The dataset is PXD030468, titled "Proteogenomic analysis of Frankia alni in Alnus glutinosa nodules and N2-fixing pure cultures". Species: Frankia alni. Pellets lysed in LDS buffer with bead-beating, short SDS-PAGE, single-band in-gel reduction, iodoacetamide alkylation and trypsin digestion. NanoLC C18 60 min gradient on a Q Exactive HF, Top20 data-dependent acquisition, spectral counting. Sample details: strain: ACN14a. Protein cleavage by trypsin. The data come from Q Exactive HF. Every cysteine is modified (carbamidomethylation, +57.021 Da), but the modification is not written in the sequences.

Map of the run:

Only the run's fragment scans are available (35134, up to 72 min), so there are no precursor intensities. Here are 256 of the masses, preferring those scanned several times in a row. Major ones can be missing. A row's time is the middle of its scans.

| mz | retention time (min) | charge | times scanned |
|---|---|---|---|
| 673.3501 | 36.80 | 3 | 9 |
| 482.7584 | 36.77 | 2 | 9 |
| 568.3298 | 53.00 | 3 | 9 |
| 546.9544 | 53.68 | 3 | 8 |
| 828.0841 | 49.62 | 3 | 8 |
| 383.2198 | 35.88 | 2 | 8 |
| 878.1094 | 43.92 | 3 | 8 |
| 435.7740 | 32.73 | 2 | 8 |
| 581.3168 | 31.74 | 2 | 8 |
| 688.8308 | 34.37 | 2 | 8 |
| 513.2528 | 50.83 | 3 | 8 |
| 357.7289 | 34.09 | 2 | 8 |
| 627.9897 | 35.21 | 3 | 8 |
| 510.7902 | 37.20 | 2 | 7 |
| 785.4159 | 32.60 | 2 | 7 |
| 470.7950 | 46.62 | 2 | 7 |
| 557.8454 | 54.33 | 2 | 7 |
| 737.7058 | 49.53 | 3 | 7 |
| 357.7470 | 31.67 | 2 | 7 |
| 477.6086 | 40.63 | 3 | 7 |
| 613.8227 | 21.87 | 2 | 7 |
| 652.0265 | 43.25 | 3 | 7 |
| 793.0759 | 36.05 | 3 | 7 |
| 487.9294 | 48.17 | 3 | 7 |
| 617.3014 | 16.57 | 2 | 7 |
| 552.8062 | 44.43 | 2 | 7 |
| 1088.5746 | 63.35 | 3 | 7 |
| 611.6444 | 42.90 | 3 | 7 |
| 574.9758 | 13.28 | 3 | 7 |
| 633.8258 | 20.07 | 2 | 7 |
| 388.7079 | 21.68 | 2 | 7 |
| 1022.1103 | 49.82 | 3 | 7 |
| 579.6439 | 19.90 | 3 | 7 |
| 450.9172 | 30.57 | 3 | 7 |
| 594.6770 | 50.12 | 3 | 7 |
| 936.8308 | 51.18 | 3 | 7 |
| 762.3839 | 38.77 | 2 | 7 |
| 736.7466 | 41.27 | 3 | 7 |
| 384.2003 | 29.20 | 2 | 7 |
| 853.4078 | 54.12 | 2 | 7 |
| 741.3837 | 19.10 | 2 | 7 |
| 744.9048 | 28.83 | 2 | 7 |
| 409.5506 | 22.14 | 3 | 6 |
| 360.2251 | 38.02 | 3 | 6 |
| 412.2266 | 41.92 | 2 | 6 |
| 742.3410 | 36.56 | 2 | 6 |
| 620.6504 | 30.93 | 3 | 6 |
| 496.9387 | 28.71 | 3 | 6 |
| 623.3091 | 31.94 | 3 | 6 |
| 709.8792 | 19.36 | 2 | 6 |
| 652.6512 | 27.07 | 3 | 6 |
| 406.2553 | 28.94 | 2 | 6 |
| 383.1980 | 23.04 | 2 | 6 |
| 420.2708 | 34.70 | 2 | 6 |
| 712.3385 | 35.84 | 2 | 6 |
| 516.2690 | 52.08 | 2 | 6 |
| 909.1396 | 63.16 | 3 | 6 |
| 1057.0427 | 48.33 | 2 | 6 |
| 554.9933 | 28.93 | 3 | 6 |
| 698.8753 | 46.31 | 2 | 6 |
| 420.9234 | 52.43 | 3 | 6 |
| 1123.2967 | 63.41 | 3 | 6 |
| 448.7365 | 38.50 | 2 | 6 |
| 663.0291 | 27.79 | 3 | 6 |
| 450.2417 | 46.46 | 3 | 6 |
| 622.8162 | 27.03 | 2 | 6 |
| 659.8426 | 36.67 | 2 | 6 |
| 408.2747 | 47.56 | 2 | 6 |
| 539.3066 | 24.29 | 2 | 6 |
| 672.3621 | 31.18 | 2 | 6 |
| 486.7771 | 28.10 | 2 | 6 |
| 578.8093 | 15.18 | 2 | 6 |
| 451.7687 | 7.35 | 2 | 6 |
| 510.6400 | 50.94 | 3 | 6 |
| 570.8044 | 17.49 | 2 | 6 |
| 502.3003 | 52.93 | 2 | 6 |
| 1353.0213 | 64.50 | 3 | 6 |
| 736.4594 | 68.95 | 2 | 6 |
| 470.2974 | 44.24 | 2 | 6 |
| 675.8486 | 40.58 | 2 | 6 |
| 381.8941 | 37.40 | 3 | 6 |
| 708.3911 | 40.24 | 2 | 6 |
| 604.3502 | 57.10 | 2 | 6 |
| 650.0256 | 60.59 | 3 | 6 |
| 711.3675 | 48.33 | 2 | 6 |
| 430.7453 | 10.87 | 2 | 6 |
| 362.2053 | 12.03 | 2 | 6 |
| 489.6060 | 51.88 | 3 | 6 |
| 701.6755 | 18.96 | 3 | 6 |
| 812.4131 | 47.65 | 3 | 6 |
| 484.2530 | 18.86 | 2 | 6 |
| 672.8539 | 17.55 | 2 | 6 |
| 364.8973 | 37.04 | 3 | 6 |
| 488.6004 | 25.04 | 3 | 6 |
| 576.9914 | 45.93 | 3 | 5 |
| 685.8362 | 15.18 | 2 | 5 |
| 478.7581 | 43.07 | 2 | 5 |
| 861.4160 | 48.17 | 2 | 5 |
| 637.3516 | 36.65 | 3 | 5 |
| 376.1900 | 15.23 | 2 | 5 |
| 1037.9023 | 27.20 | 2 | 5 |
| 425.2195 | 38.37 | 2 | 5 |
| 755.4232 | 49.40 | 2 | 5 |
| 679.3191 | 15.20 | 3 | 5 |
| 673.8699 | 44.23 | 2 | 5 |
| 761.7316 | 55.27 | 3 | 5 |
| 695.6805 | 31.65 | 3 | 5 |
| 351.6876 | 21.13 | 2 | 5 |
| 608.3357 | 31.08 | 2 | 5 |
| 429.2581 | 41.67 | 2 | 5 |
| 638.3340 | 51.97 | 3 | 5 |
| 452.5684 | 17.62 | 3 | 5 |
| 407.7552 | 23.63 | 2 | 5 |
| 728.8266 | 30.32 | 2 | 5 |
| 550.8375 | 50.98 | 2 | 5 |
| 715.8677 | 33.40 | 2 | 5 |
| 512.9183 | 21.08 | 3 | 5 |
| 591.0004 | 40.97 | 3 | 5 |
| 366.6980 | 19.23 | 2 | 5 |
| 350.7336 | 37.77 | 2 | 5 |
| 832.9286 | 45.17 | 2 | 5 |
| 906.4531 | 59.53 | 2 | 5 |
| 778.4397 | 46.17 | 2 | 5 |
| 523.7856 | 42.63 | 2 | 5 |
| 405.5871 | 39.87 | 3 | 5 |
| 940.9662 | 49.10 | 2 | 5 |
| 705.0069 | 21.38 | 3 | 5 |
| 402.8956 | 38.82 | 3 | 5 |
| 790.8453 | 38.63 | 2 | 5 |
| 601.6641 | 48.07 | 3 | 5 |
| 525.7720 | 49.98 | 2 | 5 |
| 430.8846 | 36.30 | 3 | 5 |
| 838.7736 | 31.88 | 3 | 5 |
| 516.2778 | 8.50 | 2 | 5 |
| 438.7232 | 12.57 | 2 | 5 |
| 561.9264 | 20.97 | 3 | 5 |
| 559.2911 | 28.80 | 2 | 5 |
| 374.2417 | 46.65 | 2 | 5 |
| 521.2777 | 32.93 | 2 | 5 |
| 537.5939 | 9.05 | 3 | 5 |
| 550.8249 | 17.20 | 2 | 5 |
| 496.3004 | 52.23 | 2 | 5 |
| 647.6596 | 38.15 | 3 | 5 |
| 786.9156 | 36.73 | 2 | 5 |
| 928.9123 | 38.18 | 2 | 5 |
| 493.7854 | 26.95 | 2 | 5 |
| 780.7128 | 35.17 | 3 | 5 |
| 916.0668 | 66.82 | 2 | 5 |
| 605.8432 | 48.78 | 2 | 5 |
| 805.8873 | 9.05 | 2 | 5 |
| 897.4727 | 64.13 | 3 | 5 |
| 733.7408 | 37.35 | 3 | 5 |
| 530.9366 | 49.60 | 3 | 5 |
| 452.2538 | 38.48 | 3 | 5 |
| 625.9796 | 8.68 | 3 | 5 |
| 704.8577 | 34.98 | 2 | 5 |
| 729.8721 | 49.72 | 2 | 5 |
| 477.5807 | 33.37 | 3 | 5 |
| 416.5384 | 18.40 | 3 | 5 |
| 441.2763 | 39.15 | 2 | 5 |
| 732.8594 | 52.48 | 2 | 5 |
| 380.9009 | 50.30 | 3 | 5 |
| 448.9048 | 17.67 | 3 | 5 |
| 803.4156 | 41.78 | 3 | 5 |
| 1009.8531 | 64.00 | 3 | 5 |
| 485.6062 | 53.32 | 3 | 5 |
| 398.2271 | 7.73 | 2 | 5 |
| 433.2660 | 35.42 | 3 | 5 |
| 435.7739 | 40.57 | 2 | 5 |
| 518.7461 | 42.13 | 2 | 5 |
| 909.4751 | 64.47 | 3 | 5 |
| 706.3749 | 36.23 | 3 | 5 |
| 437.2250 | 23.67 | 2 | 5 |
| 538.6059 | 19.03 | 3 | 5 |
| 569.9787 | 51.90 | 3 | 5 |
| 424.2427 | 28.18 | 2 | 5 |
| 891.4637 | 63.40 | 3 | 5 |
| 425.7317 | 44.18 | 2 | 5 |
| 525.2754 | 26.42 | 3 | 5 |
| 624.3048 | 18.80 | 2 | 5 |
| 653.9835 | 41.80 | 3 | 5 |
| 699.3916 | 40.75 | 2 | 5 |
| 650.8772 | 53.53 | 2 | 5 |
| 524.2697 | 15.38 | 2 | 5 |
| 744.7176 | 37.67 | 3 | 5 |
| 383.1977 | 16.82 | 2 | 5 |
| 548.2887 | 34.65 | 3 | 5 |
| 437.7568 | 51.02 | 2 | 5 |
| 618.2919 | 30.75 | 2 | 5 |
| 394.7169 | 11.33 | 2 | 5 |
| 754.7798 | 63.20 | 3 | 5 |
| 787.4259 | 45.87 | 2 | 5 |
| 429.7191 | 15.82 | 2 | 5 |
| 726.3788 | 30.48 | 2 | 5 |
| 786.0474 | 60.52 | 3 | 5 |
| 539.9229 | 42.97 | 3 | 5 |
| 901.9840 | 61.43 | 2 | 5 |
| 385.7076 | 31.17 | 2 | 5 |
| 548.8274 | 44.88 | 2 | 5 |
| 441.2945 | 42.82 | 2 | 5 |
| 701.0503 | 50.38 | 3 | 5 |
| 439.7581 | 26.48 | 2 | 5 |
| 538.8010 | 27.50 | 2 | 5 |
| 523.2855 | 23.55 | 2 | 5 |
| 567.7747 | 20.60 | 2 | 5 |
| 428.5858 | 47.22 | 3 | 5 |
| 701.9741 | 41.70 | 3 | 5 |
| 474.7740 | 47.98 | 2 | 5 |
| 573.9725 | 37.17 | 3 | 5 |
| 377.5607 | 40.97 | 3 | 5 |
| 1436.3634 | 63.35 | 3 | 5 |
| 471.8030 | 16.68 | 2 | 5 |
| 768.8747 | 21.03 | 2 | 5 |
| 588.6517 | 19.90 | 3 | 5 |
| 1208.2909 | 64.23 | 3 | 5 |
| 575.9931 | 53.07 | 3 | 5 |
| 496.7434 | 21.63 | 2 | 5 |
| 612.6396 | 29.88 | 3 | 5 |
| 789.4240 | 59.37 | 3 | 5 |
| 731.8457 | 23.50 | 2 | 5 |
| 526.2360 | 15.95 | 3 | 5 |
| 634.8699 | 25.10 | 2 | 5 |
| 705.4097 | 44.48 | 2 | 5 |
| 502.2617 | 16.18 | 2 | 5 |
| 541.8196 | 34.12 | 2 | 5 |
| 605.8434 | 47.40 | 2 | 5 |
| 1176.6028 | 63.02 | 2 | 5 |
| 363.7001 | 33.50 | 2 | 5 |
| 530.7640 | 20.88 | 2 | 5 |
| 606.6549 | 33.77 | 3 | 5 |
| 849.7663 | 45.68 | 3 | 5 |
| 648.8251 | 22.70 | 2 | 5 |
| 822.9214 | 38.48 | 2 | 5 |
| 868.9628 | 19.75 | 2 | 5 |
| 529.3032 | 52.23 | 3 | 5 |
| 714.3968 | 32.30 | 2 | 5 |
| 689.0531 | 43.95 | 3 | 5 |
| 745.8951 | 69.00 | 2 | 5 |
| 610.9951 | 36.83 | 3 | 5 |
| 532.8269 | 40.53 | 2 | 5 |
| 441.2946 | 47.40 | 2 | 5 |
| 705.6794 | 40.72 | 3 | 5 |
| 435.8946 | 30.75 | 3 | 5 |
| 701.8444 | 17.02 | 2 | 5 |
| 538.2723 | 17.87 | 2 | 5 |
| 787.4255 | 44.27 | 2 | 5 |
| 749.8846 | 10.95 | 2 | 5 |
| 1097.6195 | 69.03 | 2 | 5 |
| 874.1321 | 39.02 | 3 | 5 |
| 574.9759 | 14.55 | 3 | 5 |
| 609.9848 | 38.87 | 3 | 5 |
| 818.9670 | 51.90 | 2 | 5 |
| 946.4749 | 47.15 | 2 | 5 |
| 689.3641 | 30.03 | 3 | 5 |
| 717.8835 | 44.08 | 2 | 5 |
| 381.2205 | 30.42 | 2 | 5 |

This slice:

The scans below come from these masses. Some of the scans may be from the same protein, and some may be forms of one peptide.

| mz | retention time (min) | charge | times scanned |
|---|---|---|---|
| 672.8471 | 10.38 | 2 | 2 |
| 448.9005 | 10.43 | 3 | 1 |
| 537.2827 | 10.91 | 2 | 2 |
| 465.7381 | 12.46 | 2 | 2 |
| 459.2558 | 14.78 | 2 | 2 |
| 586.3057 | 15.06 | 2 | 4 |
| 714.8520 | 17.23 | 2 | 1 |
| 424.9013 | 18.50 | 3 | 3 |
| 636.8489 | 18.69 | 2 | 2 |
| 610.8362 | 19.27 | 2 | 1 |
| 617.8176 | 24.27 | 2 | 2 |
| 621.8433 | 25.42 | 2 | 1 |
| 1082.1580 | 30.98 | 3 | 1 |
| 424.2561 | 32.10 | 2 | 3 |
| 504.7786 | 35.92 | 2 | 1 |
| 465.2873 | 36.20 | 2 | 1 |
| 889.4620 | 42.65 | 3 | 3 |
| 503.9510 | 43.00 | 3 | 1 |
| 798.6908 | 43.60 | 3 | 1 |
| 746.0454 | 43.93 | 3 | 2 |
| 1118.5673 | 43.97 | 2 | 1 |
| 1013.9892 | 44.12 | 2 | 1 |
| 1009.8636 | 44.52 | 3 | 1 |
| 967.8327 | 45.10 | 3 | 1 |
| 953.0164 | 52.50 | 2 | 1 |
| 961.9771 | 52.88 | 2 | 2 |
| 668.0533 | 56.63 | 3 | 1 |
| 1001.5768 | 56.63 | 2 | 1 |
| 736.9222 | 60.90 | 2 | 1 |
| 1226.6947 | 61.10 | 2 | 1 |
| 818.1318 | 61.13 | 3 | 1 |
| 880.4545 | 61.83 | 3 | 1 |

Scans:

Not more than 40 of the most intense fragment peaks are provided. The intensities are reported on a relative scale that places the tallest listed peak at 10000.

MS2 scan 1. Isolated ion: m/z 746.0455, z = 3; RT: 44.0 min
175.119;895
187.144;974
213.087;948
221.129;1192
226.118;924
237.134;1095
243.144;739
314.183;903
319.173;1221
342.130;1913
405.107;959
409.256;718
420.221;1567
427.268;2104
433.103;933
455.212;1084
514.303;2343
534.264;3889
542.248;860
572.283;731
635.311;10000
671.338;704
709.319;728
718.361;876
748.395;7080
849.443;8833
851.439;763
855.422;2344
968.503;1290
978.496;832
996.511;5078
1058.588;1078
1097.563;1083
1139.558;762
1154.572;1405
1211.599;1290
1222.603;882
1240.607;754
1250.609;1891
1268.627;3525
Matches:
- ANKISPDELGGGTFTLTNTGSR, probability 0.99
Annotation:
* 175.119 = y1+
* 213.087 = int PD
* 243.144 = int NK
* 314.183 = b3+
* 319.173 = y3+
* 342.130 = int PDE
* 409.256 = b4-H2O+
* 420.221 = y4+
* 427.268 = b4+
* 455.212 = int PDEL
* 514.303 = b5+
* 534.264 = y5+
* 635.311 = y6+
* 748.395 = y7+
* 849.443 = y8+
* 855.422 = b8+
* 968.503 = b9+
* 978.496 = y9-H2O+
* 996.511 = y9+
* 1097.563 = y10+
* 1139.558 = b12+
* 1154.572 = y11+
* 1211.599 = y12+
* 1222.603 = b13-H2O+
* 1240.607 = b13+
* 1250.609 = y13-H2O+
* 1268.627 = y13+

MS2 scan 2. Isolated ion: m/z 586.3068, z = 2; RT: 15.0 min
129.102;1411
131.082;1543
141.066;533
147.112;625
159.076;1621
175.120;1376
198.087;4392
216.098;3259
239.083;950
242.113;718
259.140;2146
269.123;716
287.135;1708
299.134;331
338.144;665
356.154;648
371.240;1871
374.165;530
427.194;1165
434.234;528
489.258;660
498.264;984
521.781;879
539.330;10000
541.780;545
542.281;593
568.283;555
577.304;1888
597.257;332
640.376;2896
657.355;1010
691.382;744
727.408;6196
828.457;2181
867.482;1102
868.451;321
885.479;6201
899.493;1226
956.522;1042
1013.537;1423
Matches:
- ASGAGTSTPAPVR, probability 0.99
Annotation:
* 131.082 = a2+
* 141.066 = b2-H2O+
* 159.076 = b2+
* 175.120 = y1+
* 198.087 = b3-H2O+
* 216.098 = b3+
* 259.140 = a4+
* 269.123 = b4-H2O+
* 287.135 = b4+
* 371.240 = y3+
* 427.194 = b6-H2O+
* 434.234 = y9-H2O++
* 498.264 = y11-H2O++
* 539.330 = y5+
* 541.780 = y12-H2O++
* 542.281 = y12-NH3++
* 577.304 = p-H2O++
* 640.376 = y6+
* 727.408 = y7+
* 828.457 = y8+
* 868.451 = y9-NH3+
* 885.479 = y9+
* 956.522 = y10+
* 1013.537 = y11+

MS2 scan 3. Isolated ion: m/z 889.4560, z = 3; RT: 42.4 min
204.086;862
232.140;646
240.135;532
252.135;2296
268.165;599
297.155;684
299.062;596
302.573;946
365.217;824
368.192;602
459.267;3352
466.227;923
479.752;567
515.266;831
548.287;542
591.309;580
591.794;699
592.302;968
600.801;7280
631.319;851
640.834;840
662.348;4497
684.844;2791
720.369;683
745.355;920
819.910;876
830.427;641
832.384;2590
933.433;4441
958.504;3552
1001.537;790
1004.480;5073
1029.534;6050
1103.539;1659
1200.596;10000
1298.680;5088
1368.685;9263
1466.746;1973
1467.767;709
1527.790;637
Matches:
- APEPAPVPAQAPTAPAPVATSNGDGGIGR, probability 0.98
Annotation:
* 232.140 = y2+
* 240.135 = int APA
* 268.165 = int APV
* 297.155 = int PAQ
* 365.217 = int PAPV
* 368.192 = int PAQA
* 459.267 = y5+
* 466.227 = b5+
* 591.309 = int PEPAPV
* 591.794 = y13-H2O++
* 600.801 = y13++
* 631.319 = y7+
* 662.348 = b7+
* 684.844 = y15++
* 720.369 = y16++
* 745.355 = y8+
* 830.427 = b9+
* 832.384 = y9+
* 933.433 = y10+
* 958.504 = b10+
* 1001.537 = a11+
* 1004.480 = y11+
* 1029.534 = b11+
* 1103.539 = y12+
* 1200.596 = y13+
* 1298.680 = b14+
* 1368.685 = y15+
* 1466.746 = b16+

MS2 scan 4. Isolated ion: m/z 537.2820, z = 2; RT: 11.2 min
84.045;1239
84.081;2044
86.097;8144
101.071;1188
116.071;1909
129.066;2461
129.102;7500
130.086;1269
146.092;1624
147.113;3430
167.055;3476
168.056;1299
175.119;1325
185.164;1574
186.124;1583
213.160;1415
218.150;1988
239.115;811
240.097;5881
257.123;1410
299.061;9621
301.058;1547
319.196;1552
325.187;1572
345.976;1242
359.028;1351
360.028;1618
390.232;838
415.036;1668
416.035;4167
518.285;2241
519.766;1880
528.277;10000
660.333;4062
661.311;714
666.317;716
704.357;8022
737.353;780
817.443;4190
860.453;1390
Matches:
- QQIGEQATAK, probability 0.99
Annotation:
* 84.045 = imm. E-H2O
* 84.081 = imm. K-NH3
* 86.097 = imm. L/I
* 101.071 = a1+
* 129.102 = y1-H2O+
* 130.086 = y1-NH3+
* 147.113 = y1+
* 218.150 = y2+
* 239.115 = b2-H2O+
* 240.097 = b2-NH3+
* 257.123 = b2+
* 319.196 = y3+
* 390.232 = y4+
* 518.285 = y5+
* 528.277 = p-H2O++
* 666.317 = b6-H2O+
* 704.357 = y7+
* 737.353 = b7-H2O+
* 817.443 = y8+

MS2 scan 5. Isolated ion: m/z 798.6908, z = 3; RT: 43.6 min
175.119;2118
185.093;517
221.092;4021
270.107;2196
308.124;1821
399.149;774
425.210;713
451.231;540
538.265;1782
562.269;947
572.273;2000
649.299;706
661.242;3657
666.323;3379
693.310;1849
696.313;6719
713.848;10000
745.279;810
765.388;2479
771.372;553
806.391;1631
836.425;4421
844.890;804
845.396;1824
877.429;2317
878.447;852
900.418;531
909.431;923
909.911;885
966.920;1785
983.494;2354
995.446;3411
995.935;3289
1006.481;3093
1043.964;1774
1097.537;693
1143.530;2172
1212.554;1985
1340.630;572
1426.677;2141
Matches:
- YGSPGDEFDPSVHEALMHSYR, probability 0.99
Annotation:
* 175.119 = y1+
* 185.093 = int SP
* 221.092 = b2+
* 270.107 = int PGD
* 308.124 = b3+
* 399.149 = int PGDE
* 425.210 = y3+
* 451.231 = int HEAL
* 562.269 = y4+
* 572.273 = y9++
* 661.242 = int PGDEFD
* 693.310 = y5+
* 696.313 = y18+++
* 713.848 = y12++
* 771.372 = y13++
* 806.391 = y6+
* 844.890 = y14++
* 877.429 = y7+
* 900.418 = y15-H2O++
* 909.431 = y15++
* 966.920 = y16++
* 995.446 = y17++
* 1006.481 = y8+
* 1043.964 = y18++
* 1143.530 = y9+
* 1426.677 = y12+

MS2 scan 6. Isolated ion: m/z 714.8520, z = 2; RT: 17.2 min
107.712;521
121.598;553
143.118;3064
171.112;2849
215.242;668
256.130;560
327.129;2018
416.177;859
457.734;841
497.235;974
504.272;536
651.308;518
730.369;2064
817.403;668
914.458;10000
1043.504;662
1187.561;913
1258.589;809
Matches:
- AVAGSEPSPEGNVSK, probability 0.99
Annotation:
* 143.118 = a2+
* 171.112 = b2+
* 457.734 = y9++
* 497.235 = b6-H2O+
* 504.272 = y5+
* 730.369 = y7+
* 817.403 = y8+
* 914.458 = y9+
* 1043.504 = y10+
* 1187.561 = y12+
* 1258.589 = y13+

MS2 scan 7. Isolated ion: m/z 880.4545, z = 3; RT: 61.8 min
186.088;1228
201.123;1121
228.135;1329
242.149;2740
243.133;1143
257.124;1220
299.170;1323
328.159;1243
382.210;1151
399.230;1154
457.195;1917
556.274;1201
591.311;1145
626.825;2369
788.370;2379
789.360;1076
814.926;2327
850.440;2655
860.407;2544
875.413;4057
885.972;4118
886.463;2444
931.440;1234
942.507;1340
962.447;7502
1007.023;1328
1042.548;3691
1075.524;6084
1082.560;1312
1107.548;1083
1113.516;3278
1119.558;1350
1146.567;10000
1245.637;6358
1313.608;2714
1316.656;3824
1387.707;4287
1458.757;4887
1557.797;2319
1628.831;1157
Matches:
- VAAGGAEAELAAAVAAAVALSSYQHNAR, probability 0.99
Annotation:
* 186.088 = int NA
* 201.123 = int LS
* 242.149 = b3+
* 243.133 = int EL
* 257.124 = int AAGG
* 299.170 = b4+
* 556.274 = b7+
* 788.370 = y6+
* 814.926 = y16++
* 850.440 = y17++
* 875.413 = y7+
* 885.972 = y18++
* 942.507 = y19++
* 962.447 = y8+
* 1007.023 = y20++
* 1042.548 = y21++
* 1075.524 = y9+
* 1082.560 = b13+
* 1146.567 = y10+
* 1245.637 = y11+
* 1316.656 = y12+
* 1387.707 = y13+
* 1458.757 = y14+
* 1557.797 = y15+
* 1628.831 = y16+

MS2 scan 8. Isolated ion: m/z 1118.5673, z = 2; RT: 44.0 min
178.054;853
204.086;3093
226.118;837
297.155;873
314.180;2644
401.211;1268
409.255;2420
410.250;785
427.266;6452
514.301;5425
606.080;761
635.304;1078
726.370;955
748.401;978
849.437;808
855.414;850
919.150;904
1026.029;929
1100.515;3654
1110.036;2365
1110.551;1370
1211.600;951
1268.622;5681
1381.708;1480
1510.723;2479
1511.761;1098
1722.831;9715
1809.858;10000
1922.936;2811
The same neutral mass as scan 1, at another charge and at about the same time. Shared peaks include that scan's b4+, b5+, b8+, y6+, y7+, y8+, y12+ and y13+.
Matches:
- ANKISPDELGGGTFTLTNTGSR, probability 0.99
Annotation:
* 297.155 = b3-NH3+
* 314.180 = b3+
* 409.255 = b4-H2O+
* 427.266 = b4+
* 514.301 = b5+
* 635.304 = y6+
* 726.370 = b7+
* 748.401 = y7+
* 849.437 = y8+
* 855.414 = b8+
* 1026.029 = y20++
* 1110.036 = p-NH3++
* 1211.600 = y12+
* 1268.622 = y13+
* 1381.708 = y14+
* 1510.723 = y15+
* 1722.831 = y17+
* 1809.858 = y18+
* 1922.936 = y19+

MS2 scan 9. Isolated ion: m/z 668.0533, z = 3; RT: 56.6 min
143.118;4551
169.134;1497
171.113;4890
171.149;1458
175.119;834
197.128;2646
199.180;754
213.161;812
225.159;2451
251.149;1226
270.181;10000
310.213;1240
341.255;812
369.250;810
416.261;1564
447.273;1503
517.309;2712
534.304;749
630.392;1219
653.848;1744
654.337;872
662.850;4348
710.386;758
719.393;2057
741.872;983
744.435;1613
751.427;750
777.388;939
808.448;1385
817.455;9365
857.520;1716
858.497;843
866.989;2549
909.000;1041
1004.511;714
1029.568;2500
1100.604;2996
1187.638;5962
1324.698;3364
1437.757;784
Matches:
- GLVVPVIHSAGDLNLTGLAR, probability 0.99
Annotation:
* 143.118 = a2+
* 169.134 = int VP-CO
* 171.113 = b2+
* 175.119 = y1+
* 197.128 = int VP
* 213.161 = int LV
* 251.149 = int IH
* 270.181 = b3+
* 310.213 = int PVI
* 341.255 = a4+
* 369.250 = b4+
* 416.261 = y4+
* 447.273 = int PVIH
* 517.309 = y5+
* 534.304 = int PVIHS
* 630.392 = y6+
* 653.848 = y13-H2O++
* 654.337 = y13-NH3++
* 662.850 = y13++
* 710.386 = y14-H2O++
* 719.393 = y14++
* 744.435 = y7+
* 808.448 = y16-H2O++
* 817.455 = y16++
* 857.520 = y8+
* 866.989 = y17++
* 1029.568 = y10+
* 1100.604 = y11+
* 1187.638 = y12+
* 1324.698 = y13+

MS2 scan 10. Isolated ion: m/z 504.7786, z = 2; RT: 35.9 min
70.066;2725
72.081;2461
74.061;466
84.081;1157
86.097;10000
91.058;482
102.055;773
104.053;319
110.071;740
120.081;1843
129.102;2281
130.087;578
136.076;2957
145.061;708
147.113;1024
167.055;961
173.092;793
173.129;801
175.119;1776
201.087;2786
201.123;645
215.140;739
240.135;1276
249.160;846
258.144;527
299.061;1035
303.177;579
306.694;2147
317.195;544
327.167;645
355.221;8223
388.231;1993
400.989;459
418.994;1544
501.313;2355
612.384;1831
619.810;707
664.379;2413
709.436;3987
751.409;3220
Matches:
- GSLSYLAAAR, probability 0.99
Annotation:
* 86.097 = imm. L/I
* 136.076 = imm. Y
* 145.061 = b2+
* 175.119 = y1+
* 240.135 = b3-H2O+
* 258.144 = b3+
* 317.195 = y3+
* 327.167 = b4-H2O+
* 388.231 = y4+
* 501.313 = y5+
* 664.379 = y6+
* 751.409 = y7+

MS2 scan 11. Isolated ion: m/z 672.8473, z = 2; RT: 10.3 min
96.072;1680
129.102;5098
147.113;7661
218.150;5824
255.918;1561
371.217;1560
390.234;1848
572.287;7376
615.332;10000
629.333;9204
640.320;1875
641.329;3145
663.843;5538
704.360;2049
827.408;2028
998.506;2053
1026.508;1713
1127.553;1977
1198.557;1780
Compared with scan 4, the neutral mass is about 271.13 Da heavier. Shared peaks include that scan's y1+, y2+, y4+ and y7+.
Matches:
- DRQQIGEQATAK, probability 0.99
Annotation:
* 129.102 = y1-H2O+
* 147.113 = y1+
* 218.150 = y2+
* 390.234 = y4+
* 615.332 = y11++
* 629.333 = y6-H2O+
* 641.329 = b5+
* 663.843 = p-H2O++
* 704.360 = y7+
* 827.408 = b7+
* 998.506 = a9+
* 1026.508 = b9+
* 1127.553 = b10+

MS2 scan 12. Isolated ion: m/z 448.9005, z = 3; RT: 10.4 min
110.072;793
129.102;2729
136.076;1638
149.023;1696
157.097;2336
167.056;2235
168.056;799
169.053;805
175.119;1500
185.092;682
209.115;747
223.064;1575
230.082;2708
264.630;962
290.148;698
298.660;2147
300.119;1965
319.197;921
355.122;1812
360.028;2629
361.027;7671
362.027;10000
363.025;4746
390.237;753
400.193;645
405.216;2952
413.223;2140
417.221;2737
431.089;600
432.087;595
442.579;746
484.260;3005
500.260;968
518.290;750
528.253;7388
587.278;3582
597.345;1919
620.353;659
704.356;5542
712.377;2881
Against scan 4, this peptide measures about 271.13 Da heavier. Recurring here: scan 4's y3+, y4+, y5+ and y7+. Shifted by that mass: that scan's b2+ to 528.253 (b4+ here).
Matches:
- DRQQIGEQATAK, probability 0.99
Annotation:
* 129.102 = y1-H2O+
* 264.630 = b4++
* 319.197 = y3+
* 390.237 = y4+
* 400.193 = b3+
* 500.260 = a4+
* 518.290 = y5+
* 528.253 = b4+
* 704.356 = y7+

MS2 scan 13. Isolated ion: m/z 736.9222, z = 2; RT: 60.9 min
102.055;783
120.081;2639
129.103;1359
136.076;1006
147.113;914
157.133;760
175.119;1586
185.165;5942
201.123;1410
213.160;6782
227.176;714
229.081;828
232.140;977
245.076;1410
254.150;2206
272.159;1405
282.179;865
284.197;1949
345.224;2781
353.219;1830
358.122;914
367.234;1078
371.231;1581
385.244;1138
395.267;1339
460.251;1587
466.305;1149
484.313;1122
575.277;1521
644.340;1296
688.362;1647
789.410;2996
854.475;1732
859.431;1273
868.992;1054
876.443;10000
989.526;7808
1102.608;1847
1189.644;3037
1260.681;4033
Matches:
- VLASLLSTLDDIGR, probability 0.99
Annotation:
* 175.119 = y1+
* 185.165 = a2+
* 201.123 = int SL
* 213.160 = b2+
* 227.176 = int LL
* 232.140 = y2+
* 254.150 = int LAS-H2O
* 272.159 = int LAS
* 284.197 = b3+
* 345.224 = y3+
* 353.219 = b4-H2O+
* 371.231 = b4+
* 385.244 = int LASL
* 460.251 = y4+
* 466.305 = b5-H2O+
* 484.313 = b5+
* 575.277 = y5+
* 688.362 = y6+
* 789.410 = y7+
* 876.443 = y8+
* 989.526 = y9+
* 1102.608 = y10+
* 1189.644 = y11+
* 1260.681 = y12+

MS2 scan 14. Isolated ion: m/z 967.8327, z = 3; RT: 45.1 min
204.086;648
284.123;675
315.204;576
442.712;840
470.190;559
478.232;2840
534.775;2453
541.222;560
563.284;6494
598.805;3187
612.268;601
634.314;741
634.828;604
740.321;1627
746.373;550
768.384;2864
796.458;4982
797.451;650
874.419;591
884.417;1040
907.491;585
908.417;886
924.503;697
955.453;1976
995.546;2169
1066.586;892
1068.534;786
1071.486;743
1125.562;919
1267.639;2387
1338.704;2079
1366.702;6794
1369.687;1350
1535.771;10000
Matches:
- RAAAEAAQDALGAAVPADDAAAQPAIAEAPK, probability 0.90
Annotation:
* 284.123 = int PAD
* 315.204 = y3+
* 442.712 = b9++
* 470.190 = int PADDA
* 478.232 = b10++
* 534.775 = b11++
* 541.222 = int PADDAA
* 563.284 = b12++
* 598.805 = b13++
* 634.314 = b14++
* 768.384 = y16++
* 796.458 = y8+
* 874.419 = b19-NH3++
* 884.417 = b9+
* 907.491 = y9-NH3+
* 924.503 = y9+
* 955.453 = b10+
* 995.546 = y10+
* 1066.586 = y11+
* 1068.534 = b11+
* 1125.562 = b12+
* 1267.639 = b14+
* 1338.704 = a15+
* 1366.702 = b15+
* 1369.687 = b30-NH3++
* 1535.771 = y16+

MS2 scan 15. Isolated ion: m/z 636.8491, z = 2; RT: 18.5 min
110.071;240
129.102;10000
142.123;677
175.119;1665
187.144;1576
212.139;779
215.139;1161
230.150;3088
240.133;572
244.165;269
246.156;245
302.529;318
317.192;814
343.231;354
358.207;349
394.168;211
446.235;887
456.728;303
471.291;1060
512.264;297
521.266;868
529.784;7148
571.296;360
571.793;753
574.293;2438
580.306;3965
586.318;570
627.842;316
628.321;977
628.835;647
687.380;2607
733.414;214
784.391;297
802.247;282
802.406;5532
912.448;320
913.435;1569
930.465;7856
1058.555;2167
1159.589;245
Matches:
- ITKQDIQEAAR, probability 0.99
Annotation:
* 175.119 = y1+
* 187.144 = a2+
* 212.139 = int TK-H2O
* 215.139 = b2+
* 230.150 = int TK
* 246.156 = y2+
* 317.192 = y3+
* 343.231 = b3+
* 358.207 = int TKQ
* 446.235 = y4+
* 456.728 = y8-H2O++
* 471.291 = b4+
* 521.266 = y9-NH3++
* 529.784 = y9++
* 571.296 = y10-H2O++
* 571.793 = y10-NH3++
* 574.293 = y5+
* 580.306 = y10++
* 586.318 = b5+
* 627.842 = p-H2O++
* 687.380 = y6+
* 784.391 = y7-H2O+
* 802.406 = y7+
* 912.448 = y8-H2O+
* 913.435 = y8-NH3+
* 930.465 = y8+
* 1058.555 = y9+

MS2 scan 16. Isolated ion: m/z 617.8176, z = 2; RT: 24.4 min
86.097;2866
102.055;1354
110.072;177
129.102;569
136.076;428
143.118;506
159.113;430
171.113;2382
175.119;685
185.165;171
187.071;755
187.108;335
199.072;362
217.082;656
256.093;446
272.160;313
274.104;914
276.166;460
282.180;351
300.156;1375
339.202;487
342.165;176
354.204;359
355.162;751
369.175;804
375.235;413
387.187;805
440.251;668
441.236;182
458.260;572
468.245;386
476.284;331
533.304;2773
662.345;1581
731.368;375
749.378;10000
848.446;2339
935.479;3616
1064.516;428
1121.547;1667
Matches:
- LGESVSEGTVTR, probability 0.99
Annotation:
* 86.097 = imm. L/I
* 102.055 = imm. E
* 143.118 = a2+
* 159.113 = int SV-CO
* 171.113 = b2+
* 175.119 = y1+
* 187.071 = int GE
* 187.108 = int SV
* 199.072 = int ES-H2O
* 217.082 = int ES
* 256.093 = int GES-H2O
* 272.160 = a3+
* 274.104 = int GES
* 276.166 = y2+
* 300.156 = b3+
* 369.175 = b4-H2O+
* 375.235 = y3+
* 387.187 = b4+
* 468.245 = y9++
* 476.284 = y4+
* 533.304 = y5+
* 662.345 = y6+
* 731.368 = y7-H2O+
* 749.378 = y7+
* 848.446 = y8+
* 935.479 = y9+
* 1064.516 = y10+
* 1121.547 = y11+

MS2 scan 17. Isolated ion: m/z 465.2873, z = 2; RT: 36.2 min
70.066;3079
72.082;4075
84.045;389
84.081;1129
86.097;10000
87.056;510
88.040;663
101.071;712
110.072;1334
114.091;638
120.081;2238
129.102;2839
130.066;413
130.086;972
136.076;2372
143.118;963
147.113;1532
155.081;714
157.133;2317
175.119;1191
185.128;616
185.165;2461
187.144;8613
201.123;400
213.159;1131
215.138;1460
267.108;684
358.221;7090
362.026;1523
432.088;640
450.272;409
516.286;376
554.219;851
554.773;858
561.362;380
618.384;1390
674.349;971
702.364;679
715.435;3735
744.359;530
Matches:
- TLPGLTVTK, probability 0.95
Annotation:
* 70.066 = imm. P
* 72.082 = imm. V
* 84.081 = imm. K-NH3
* 86.097 = imm. L/I
* 129.102 = y1-H2O+
* 130.086 = y1-NH3+
* 147.113 = y1+
* 155.081 = int PG
* 187.144 = a2+
* 201.123 = int TV
* 215.138 = b2+
* 358.221 = y7++
* 561.362 = y5+
* 618.384 = y6+
* 715.435 = y7+

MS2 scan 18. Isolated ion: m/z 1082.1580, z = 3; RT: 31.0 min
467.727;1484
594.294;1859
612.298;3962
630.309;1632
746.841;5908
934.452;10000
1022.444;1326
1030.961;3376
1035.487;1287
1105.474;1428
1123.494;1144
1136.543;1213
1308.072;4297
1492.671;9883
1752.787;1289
Matches:
- TATPSTAPGPDTSPGPDTTPGSDTTPGADTTTGSK, probability 0.60
Annotation:
* 467.727 = y10++
* 612.298 = b7-H2O+
* 630.309 = b7+
* 746.841 = y16++
* 934.452 = y10+
* 1022.444 = y22-NH3++
* 1030.961 = y22++
* 1035.487 = y11+
* 1136.543 = y12+
* 1308.072 = y28++
* 1492.671 = y16+
* 1752.787 = b19+

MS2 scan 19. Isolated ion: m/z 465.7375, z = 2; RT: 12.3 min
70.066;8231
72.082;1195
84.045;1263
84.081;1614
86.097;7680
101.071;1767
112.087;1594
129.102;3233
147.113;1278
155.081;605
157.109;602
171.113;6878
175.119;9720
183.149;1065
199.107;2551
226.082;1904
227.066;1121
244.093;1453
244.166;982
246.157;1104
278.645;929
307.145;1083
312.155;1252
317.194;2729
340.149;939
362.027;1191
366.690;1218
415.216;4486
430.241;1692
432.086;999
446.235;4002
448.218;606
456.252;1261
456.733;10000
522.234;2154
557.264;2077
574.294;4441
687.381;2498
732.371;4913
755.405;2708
Against scan 15, the neutral mass is about 342.22 Da lighter. Recurring here: scan 15's y1+, y2+, y3+, y4+, y5+ and y6+. Moved by the same mass: scan 15's b5+ to 244.093 (b2+ here).
Matches:
- QDIQEAAR, probability 0.99
Annotation:
* 84.045 = imm. E-H2O
* 86.097 = imm. L/I
* 101.071 = a1+
* 112.087 = imm. R-NH3
* 157.109 = y1-H2O+
* 175.119 = y1+
* 226.082 = b2-H2O+
* 227.066 = b2-NH3+
* 244.093 = b2+
* 246.157 = y2+
* 278.645 = y5-H2O++
* 317.194 = y3+
* 340.149 = b3-NH3+
* 446.235 = y4+
* 456.733 = p-H2O++
* 557.264 = y5-NH3+
* 574.294 = y5+
* 687.381 = y6+

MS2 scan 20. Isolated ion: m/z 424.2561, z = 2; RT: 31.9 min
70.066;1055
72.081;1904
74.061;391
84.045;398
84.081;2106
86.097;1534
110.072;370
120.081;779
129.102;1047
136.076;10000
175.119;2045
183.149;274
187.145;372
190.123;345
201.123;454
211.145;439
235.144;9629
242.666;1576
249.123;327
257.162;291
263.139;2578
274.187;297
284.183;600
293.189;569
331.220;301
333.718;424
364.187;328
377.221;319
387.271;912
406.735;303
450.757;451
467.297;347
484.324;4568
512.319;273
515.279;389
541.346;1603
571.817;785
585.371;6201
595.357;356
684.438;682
Matches:
- YVTPLVR, probability 0.99
Annotation:
* 70.066 = imm. P
* 72.081 = imm. V
* 74.061 = imm. T
* 86.097 = imm. L/I
* 136.076 = imm. Y
* 175.119 = y1+
* 183.149 = int PL-CO
* 201.123 = int VT
* 211.145 = int PL
* 235.144 = a2+
* 242.666 = y4++
* 257.162 = y2-NH3+
* 263.139 = b2+
* 274.187 = y2+
* 284.183 = y5-H2O++
* 293.189 = y5++
* 333.718 = y6-H2O++
* 364.187 = b3+
* 387.271 = y3+
* 467.297 = y4-NH3+
* 484.324 = y4+
* 585.371 = y5+
* 684.438 = y6+

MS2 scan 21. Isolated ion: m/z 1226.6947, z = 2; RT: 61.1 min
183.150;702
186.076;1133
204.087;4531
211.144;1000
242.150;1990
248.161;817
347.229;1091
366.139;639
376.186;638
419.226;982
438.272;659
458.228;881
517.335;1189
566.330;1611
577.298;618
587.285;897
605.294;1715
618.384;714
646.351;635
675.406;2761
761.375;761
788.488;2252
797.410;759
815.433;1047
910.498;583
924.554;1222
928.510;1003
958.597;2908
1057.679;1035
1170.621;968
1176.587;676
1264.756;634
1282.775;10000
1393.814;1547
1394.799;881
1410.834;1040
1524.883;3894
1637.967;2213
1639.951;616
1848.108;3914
Matches:
- GALFDTPIINQPQVGILGTGIVTK, probability 0.99
Annotation:
* 183.150 = int PI-CO
* 211.144 = int PI
* 242.150 = b3+
* 248.161 = y2+
* 347.229 = y3+
* 376.186 = int LFD
* 438.272 = int PIIN
* 517.335 = y5+
* 566.330 = int PIINQ
* 577.298 = a6+
* 587.285 = b6-H2O+
* 605.294 = b6+
* 618.384 = y6+
* 675.406 = y7+
* 788.488 = y8+
* 815.433 = b8+
* 910.498 = b9-H2O+
* 924.554 = y18++
* 928.510 = b9+
* 958.597 = y10+
* 1170.621 = b11+
* 1264.756 = y13-H2O+
* 1282.775 = y13+
* 1393.814 = y14-NH3+
* 1410.834 = y14+
* 1524.883 = y15+
* 1637.967 = y16+
* 1848.108 = y18+

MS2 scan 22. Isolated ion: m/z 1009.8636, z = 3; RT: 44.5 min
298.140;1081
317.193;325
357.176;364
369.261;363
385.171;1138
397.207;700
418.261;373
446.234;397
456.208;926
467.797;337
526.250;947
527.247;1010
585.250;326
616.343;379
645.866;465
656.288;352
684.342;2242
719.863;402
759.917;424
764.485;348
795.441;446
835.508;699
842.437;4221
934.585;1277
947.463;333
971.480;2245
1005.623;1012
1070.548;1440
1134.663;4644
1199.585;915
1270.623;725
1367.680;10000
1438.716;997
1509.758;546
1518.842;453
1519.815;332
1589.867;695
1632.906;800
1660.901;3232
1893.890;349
Matches:
- VLRPAQVAVAEPTGEAAPAEVEPEAVEAAR, probability 0.99
Annotation:
* 298.140 = int AEP
* 317.193 = y3+
* 369.261 = b3+
* 385.171 = int EPTG
* 397.207 = int VAEP
* 418.261 = b8++
* 446.234 = y4+
* 456.208 = int PTGEA
* 467.797 = b9++
* 526.250 = int PAEVE
* 527.247 = int PTGEAA
* 616.343 = y6+
* 684.342 = y13++
* 719.863 = y14++
* 759.917 = b15++
* 764.485 = b7+
* 795.441 = b16++
* 835.508 = b8+
* 842.437 = y8+
* 934.585 = b9+
* 947.463 = y19++
* 971.480 = y9+
* 1005.623 = b10+
* 1070.548 = y10+
* 1134.663 = b11+
* 1199.585 = y11+
* 1270.623 = y12+
* 1367.680 = y13+
* 1438.716 = y14+
* 1509.758 = y15+
* 1518.842 = b15+
* 1589.867 = b16+
* 1632.906 = a17+
* 1660.901 = b17+

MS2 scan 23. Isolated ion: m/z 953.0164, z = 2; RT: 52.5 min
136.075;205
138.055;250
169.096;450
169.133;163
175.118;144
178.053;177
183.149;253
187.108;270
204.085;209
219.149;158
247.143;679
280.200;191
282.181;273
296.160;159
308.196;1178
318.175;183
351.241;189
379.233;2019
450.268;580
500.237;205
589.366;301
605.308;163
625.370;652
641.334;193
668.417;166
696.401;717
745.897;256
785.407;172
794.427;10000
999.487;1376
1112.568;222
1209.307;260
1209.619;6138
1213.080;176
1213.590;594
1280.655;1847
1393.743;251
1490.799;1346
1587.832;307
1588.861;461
Matches:
- FVAPPIAPLPENASGPTAR, probability 0.99
Annotation:
* 169.096 = int AP
* 175.118 = y1+
* 219.149 = a2+
* 247.143 = b2+
* 282.181 = int PIA
* 308.196 = int PPI
* 379.233 = int APPI
* 500.237 = y10++
* 589.366 = int PPIAPL
* 605.308 = y12++
* 625.370 = b6+
* 641.334 = y7-H2O+
* 696.401 = b7+
* 745.897 = y15++
* 794.427 = y16++
* 999.487 = y10+
* 1112.568 = y11+
* 1209.619 = y12+
* 1280.655 = y13+
* 1393.743 = y14+
* 1490.799 = y15+
* 1587.832 = y16+

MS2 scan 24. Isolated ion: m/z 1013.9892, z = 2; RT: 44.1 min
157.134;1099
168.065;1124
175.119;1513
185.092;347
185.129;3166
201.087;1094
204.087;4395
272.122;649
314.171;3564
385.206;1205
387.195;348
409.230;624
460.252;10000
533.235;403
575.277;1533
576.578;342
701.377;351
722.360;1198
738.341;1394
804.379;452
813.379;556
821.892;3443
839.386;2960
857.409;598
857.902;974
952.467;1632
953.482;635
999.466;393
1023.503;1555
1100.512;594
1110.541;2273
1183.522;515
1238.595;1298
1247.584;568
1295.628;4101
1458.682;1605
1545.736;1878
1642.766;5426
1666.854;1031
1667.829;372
Matches:
- LAEAPSYGQSALTYDPTSR, probability 0.99
Annotation:
* 157.134 = a2+
* 175.119 = y1+
* 185.092 = int PS
* 185.129 = b2+
* 201.087 = int AE
* 272.122 = int AEA
* 314.171 = b3+
* 385.206 = b4+
* 460.252 = y4+
* 533.235 = int PSYGQ
* 575.277 = y5+
* 738.341 = y6+
* 813.379 = y15-NH3++
* 821.892 = y15++
* 839.386 = y7+
* 857.409 = y16++
* 952.467 = y8+
* 1023.503 = y9+
* 1110.541 = y10+
* 1238.595 = y11+
* 1295.628 = y12+
* 1458.682 = y13+
* 1545.736 = y14+
* 1642.766 = y15+

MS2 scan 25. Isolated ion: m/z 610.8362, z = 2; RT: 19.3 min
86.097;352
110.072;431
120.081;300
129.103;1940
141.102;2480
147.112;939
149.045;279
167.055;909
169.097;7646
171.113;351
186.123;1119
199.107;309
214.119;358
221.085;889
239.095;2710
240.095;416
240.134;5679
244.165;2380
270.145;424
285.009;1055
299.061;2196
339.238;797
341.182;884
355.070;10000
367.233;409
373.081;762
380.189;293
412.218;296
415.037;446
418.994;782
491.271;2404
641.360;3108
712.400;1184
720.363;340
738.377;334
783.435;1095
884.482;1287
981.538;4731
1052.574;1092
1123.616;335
Matches:
- PAAPTAAPAASAPK, probability 0.99
Annotation:
* 129.103 = y1-H2O+
* 141.102 = a2+
* 147.112 = y1+
* 169.097 = b2+
* 171.113 = int PT-CO
* 199.107 = int PT
* 240.134 = b3+
* 244.165 = y2+
* 270.145 = int APT
* 341.182 = int AAPT
* 491.271 = y11++
* 641.360 = y7+
* 712.400 = y8+
* 783.435 = y9+
* 884.482 = y10+
* 981.538 = y11+
* 1052.574 = y12+
* 1123.616 = y13+

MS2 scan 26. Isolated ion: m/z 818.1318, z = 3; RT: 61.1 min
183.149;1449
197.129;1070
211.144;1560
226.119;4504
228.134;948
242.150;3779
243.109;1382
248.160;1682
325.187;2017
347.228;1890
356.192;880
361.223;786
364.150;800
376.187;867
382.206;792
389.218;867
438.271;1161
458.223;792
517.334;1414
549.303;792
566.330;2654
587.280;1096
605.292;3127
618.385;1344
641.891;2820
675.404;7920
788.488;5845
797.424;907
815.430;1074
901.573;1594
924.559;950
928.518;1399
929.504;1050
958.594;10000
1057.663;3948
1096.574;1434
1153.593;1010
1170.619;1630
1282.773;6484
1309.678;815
The same neutral mass as scan 21, in a different charge state and at about the same time. Shared peaks include that scan's y3+, y5+, y6+, y7+, y8+, y10+, y13+ and y18++.
Matches:
- GALFDTPIINQPQVGILGTGIVTK, probability 0.99
Annotation:
* 183.149 = int PI-CO
* 211.144 = int PI
* 226.119 = int QP
* 228.134 = int IN
* 242.150 = b3+
* 243.109 = int NQ
* 248.160 = y2+
* 325.187 = int PQV
* 347.228 = y3+
* 356.192 = int INQ
* 361.223 = a4+
* 364.150 = int FDT
* 376.187 = int LFD
* 382.206 = int PQVG
* 389.218 = b4+
* 438.271 = int PIIN
* 517.334 = y5+
* 566.330 = int PIINQ
* 587.280 = b6-H2O+
* 605.292 = b6+
* 618.385 = y6+
* 641.891 = y13++
* 675.404 = y7+
* 788.488 = y8+
* 797.424 = b8-H2O+
* 815.430 = b8+
* 901.573 = y9+
* 924.559 = y18++
* 928.518 = b9+
* 958.594 = y10+
* 1057.663 = y11+
* 1153.593 = b11-NH3+
* 1170.619 = b11+
* 1282.773 = y13+

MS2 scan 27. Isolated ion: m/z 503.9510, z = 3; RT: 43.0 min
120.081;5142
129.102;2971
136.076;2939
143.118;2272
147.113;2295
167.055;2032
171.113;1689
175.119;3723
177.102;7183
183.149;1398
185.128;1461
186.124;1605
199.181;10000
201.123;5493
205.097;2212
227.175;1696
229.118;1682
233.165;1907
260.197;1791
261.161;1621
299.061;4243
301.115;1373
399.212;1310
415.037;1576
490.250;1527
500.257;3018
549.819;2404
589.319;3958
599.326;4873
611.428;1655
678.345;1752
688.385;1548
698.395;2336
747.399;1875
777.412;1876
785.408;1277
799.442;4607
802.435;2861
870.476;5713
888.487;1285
Matches:
- LIGDAGLATVVTSHR, probability 0.99
Annotation:
* 175.119 = y1+
* 199.181 = a2+
* 227.175 = b2+
* 301.115 = int GDAG
* 399.212 = y3+
* 500.257 = y4+
* 599.326 = y5+
* 698.395 = y6+
* 799.442 = y7+
* 870.476 = y8+

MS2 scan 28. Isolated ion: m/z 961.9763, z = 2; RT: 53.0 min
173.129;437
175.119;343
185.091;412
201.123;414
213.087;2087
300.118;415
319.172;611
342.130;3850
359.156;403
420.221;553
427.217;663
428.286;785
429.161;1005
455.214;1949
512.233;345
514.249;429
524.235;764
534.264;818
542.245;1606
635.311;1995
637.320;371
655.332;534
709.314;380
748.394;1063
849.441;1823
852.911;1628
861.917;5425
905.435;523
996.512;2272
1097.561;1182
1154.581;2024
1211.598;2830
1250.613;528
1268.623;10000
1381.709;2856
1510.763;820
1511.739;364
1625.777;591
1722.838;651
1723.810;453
Against scan 1, the neutral mass is about 313.18 Da lighter. Shared peaks include scan 1's y6+, y7+, y8+, y9+, y10+, y11+, y12+ and y13+. Moved by the same mass: that scan's b5+ to 201.123 (b2+ here), b8+ to 542.245 (b5+ here), b9+ to 655.332 (b6+ here).
Matches:
- ISPDELGGGTFTLTNTGSR, probability 0.99
Annotation:
* 173.129 = a2+
* 175.119 = y1+
* 185.091 = int SP
* 201.123 = b2+
* 213.087 = int PD
* 300.118 = int SPD
* 319.172 = y3+
* 342.130 = int PDE
* 420.221 = y4+
* 429.161 = int SPDE
* 455.214 = int PDEL
* 512.233 = int PDELG
* 514.249 = a5+
* 524.235 = b5-H2O+
* 534.264 = y5+
* 542.245 = b5+
* 635.311 = y6+
* 637.320 = b6-H2O+
* 655.332 = b6+
* 748.394 = y7+
* 849.441 = y8+
* 852.911 = y17-H2O++
* 861.917 = y17++
* 905.435 = y18++
* 996.512 = y9+
* 1097.561 = y10+
* 1154.581 = y11+
* 1211.598 = y12+
* 1250.613 = y13-H2O+
* 1268.623 = y13+
* 1381.709 = y14+
* 1510.763 = y15+
* 1625.777 = y16+
* 1722.838 = y17+

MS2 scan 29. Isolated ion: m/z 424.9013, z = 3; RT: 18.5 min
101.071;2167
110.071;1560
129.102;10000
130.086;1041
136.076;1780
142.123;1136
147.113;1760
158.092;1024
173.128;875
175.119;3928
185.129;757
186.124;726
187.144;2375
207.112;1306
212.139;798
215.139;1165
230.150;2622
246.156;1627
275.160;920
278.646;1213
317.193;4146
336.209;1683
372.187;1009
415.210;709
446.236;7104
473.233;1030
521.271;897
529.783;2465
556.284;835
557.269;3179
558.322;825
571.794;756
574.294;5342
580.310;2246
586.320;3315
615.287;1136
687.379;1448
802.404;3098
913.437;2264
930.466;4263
The same neutral mass as scan 15, in a different charge state and at about the same time. Recurring here: scan 15's y3+, y4+, y5+, y6+, y7+, y8+, y9++ and y10++.
Matches:
- ITKQDIQEAAR, probability 0.99
Annotation:
* 101.071 = imm. Q
* 158.092 = y1-NH3+
* 175.119 = y1+
* 187.144 = a2+
* 212.139 = int TK-H2O
* 215.139 = b2+
* 230.150 = int TK
* 246.156 = y2+
* 278.646 = y5-H2O++
* 317.193 = y3+
* 372.187 = int KQD
* 446.236 = y4+
* 473.233 = int TKQD
* 521.271 = y9-NH3++
* 529.783 = y9++
* 556.284 = y5-H2O+
* 557.269 = y5-NH3+
* 558.322 = a5+
* 571.794 = y10-NH3++
* 574.294 = y5+
* 580.310 = y10++
* 586.320 = b5+
* 687.379 = y6+
* 802.404 = y7+
* 913.437 = y8-NH3+
* 930.466 = y8+

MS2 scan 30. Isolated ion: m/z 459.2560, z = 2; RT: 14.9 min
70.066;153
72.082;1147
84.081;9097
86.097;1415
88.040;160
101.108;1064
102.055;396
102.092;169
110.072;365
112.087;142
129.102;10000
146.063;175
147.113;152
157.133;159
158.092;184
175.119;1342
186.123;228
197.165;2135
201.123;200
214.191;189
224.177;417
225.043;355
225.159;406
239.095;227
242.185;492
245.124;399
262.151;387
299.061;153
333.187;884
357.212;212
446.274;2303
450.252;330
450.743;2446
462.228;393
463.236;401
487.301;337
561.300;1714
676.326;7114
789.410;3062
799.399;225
Matches:
- KIDDLASR, probability 0.99
Annotation:
* 84.081 = imm. K-NH3
* 86.097 = imm. L/I
* 88.040 = imm. D
* 101.108 = a1+
* 112.087 = imm. R-NH3
* 158.092 = y1-NH3+
* 175.119 = y1+
* 214.191 = a2+
* 224.177 = b2-H2O+
* 225.159 = b2-NH3+
* 242.185 = b2+
* 245.124 = y2-NH3+
* 262.151 = y2+
* 333.187 = y3+
* 357.212 = b3+
* 446.274 = y4+
* 450.252 = p-H2O++
* 450.743 = p-NH3++
* 561.300 = y5+
* 676.326 = y6+
* 789.410 = y7+

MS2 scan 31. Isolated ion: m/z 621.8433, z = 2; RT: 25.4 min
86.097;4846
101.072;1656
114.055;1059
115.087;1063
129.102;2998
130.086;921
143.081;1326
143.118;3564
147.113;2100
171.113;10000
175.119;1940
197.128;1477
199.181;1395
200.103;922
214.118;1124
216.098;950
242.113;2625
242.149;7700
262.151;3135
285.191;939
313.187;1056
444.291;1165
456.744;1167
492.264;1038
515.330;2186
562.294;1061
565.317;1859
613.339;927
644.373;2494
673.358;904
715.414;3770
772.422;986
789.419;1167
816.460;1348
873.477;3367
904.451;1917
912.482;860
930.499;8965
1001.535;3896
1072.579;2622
Matches:
- VAAAGGTAEAGVIR, probability 0.99
Annotation:
* 86.097 = imm. L/I
* 115.087 = int AA-CO
* 143.081 = int AA
* 143.118 = a2+
* 171.113 = b2+
* 175.119 = y1+
* 200.103 = int AAG
* 214.118 = int AAA
* 216.098 = int GGT
* 242.149 = b3+
* 285.191 = a4+
* 313.187 = b4+
* 444.291 = y4+
* 456.744 = y10-H2O++
* 492.264 = y11-H2O++
* 515.330 = y5+
* 613.339 = p-NH3++
* 644.373 = y6+
* 715.414 = y7+
* 816.460 = y8+
* 873.477 = y9+
* 912.482 = y10-H2O+
* 930.499 = y10+
* 1001.535 = y11+
* 1072.579 = y12+

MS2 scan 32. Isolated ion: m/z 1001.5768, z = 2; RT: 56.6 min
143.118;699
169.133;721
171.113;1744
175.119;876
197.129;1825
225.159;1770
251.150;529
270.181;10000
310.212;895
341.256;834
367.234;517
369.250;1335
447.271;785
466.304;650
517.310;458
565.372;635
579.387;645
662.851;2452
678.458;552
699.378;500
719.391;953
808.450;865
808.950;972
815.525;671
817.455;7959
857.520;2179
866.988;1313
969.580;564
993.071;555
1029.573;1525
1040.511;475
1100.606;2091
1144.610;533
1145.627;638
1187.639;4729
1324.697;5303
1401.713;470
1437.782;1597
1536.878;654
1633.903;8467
The same neutral mass as scan 9, in a different charge state and at about the same time. The peaks in common include that scan's y10+, y11+, y12+, y13+, y13++, y14++, y16++ and y17++.
Matches:
- GLVVPVIHSAGDLNLTGLAR, probability 0.99
Annotation:
* 143.118 = a2+
* 169.133 = int VP-CO
* 171.113 = b2+
* 175.119 = y1+
* 197.129 = int VP
* 251.150 = int IH
* 270.181 = b3+
* 310.212 = int PVI
* 341.256 = a4+
* 369.250 = b4+
* 447.271 = int PVIH
* 466.304 = b5+
* 517.310 = y5+
* 565.372 = b6+
* 662.851 = y13++
* 678.458 = b7+
* 719.391 = y14++
* 808.450 = y16-H2O++
* 808.950 = y16-H2O++ M+1
* 817.455 = y16++
* 857.520 = y8+
* 866.988 = y17++
* 993.071 = p-NH3++
* 1029.573 = y10+
* 1100.606 = y11+
* 1145.627 = b12+
* 1187.639 = y12+
* 1324.697 = y13+
* 1437.782 = y14+
* 1633.903 = y16+

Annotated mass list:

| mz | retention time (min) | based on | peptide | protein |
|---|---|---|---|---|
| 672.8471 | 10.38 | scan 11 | DRQQIGEQATAK | grpE |
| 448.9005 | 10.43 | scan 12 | DRQQIGEQATAK | grpE |
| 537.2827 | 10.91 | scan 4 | QQIGEQATAK | grpE |
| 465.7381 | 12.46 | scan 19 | QDIQEAAR | sucB |
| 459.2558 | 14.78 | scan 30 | KIDDLASR | sucB |
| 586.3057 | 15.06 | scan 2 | ASGAGTSTPAPVR | sucB |
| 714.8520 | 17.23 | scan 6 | AVAGSEPSPEGNVSK | Acyl-CoA dehydrogenase (Q0RIP9) |
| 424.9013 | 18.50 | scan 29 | ITKQDIQEAAR | sucB |
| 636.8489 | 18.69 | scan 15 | ITKQDIQEAAR | sucB |
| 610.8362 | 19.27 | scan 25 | PAAPTAAPAASAPK | sucB |
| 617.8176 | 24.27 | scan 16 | LGESVSEGTVTR | sucB |
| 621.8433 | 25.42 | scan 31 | VAAAGGTAEAGVIR | Transcriptional regulatory protein glnR (Q0RS63) |
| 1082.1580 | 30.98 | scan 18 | TATPSTAPGPDTSPGPDTTPGSDTTPGADTTTGSK (uncertain) | DNA-binding protein (Partial match) (Q0RS43), if the peptide is right |
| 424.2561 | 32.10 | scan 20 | YVTPLVR | sucB |
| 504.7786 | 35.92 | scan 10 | GSLSYLAAAR | parA |
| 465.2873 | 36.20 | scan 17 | TLPGLTVTK | Zn-dependent hydrolase (Q0RGZ7) |
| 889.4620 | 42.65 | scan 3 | APEPAPVPAQAPTAPAPVATSNGDGGIGR | sucB |
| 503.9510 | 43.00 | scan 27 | LIGDAGLATVVTSHR | Zn-dependent hydrolase (Q0RGZ7) |
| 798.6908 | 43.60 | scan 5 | YGSPGDEFDPSVHEALMHSYR | grpE |
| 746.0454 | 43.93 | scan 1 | ANKISPDELGGGTFTLTNTGSR | sucB |
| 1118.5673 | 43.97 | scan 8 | ANKISPDELGGGTFTLTNTGSR | sucB |
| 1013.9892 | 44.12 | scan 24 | LAEAPSYGQSALTYDPTSR | parA |
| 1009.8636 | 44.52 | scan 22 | VLRPAQVAVAEPTGEAAPAEVEPEAVEAAR | grpE |
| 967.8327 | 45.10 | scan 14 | RAAAEAAQDALGAAVPADDAAAQPAIAEAPK | DNA-binding protein (Partial match) (Q0RS43) |
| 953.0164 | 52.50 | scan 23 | FVAPPIAPLPENASGPTAR | Transcriptional regulatory protein glnR (Q0RS63) |
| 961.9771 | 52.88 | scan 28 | ISPDELGGGTFTLTNTGSR | sucB |
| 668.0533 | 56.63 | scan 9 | GLVVPVIHSAGDLNLTGLAR | sucB |
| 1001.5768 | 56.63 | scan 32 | GLVVPVIHSAGDLNLTGLAR | sucB |
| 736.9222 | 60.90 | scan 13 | VLASLLSTLDDIGR | grpE |
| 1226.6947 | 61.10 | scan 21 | GALFDTPIINQPQVGILGTGIVTK | sucB |
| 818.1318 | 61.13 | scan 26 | GALFDTPIINQPQVGILGTGIVTK | sucB |
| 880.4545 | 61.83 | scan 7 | VAAGGAEAELAAAVAAAVALSSYQHNAR | Acyl-CoA dehydrogenase (Q0RIP9) |

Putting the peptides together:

- Scans 1, 2, 3, 8, 9, 15, 16, 19, 20, 21, 25, 26, 28, 29, 30 and 32: 12 peptides of Dihydrolipoamide acetyltransferase component of pyruvate dehydrogenase complex (sucB, Q0RFF3). These scans cover residues 24-35, 144-179, 201-211, 237-263, 368-395 and 398-443 of its 501 residues.
- Scans 4, 5, 11, 12, 13 and 22: 5 peptides of Protein GrpE (grpE, Q0RBC3). These scans cover residues 74-99, 129-149 and 171-200 of its 237 residues.
- Scans 6 and 7: 2 peptides of Acyl-CoA dehydrogenase (FRAAL3976, Q0RIP9). These scans cover residues 319-346 and 682-696 of its 764 residues.
- Scans 10 and 24: 2 peptides of Chromosome partitioning protein parA (parA, Q0RAP1). These scans cover residues 207-235 of its 249 residues.
- Scans 17 and 27: 2 peptides of Zn-dependent hydrolase (FRAAL4596, Q0RGZ7). These scans cover residues 32-40 and 76-90 of its 233 residues.
- Scans 23 and 31: 2 peptides of Transcriptional regulatory protein glnR (FRAAL0936, Q0RS63). These scans cover residues 111-124 and 215-233 of its 245 residues.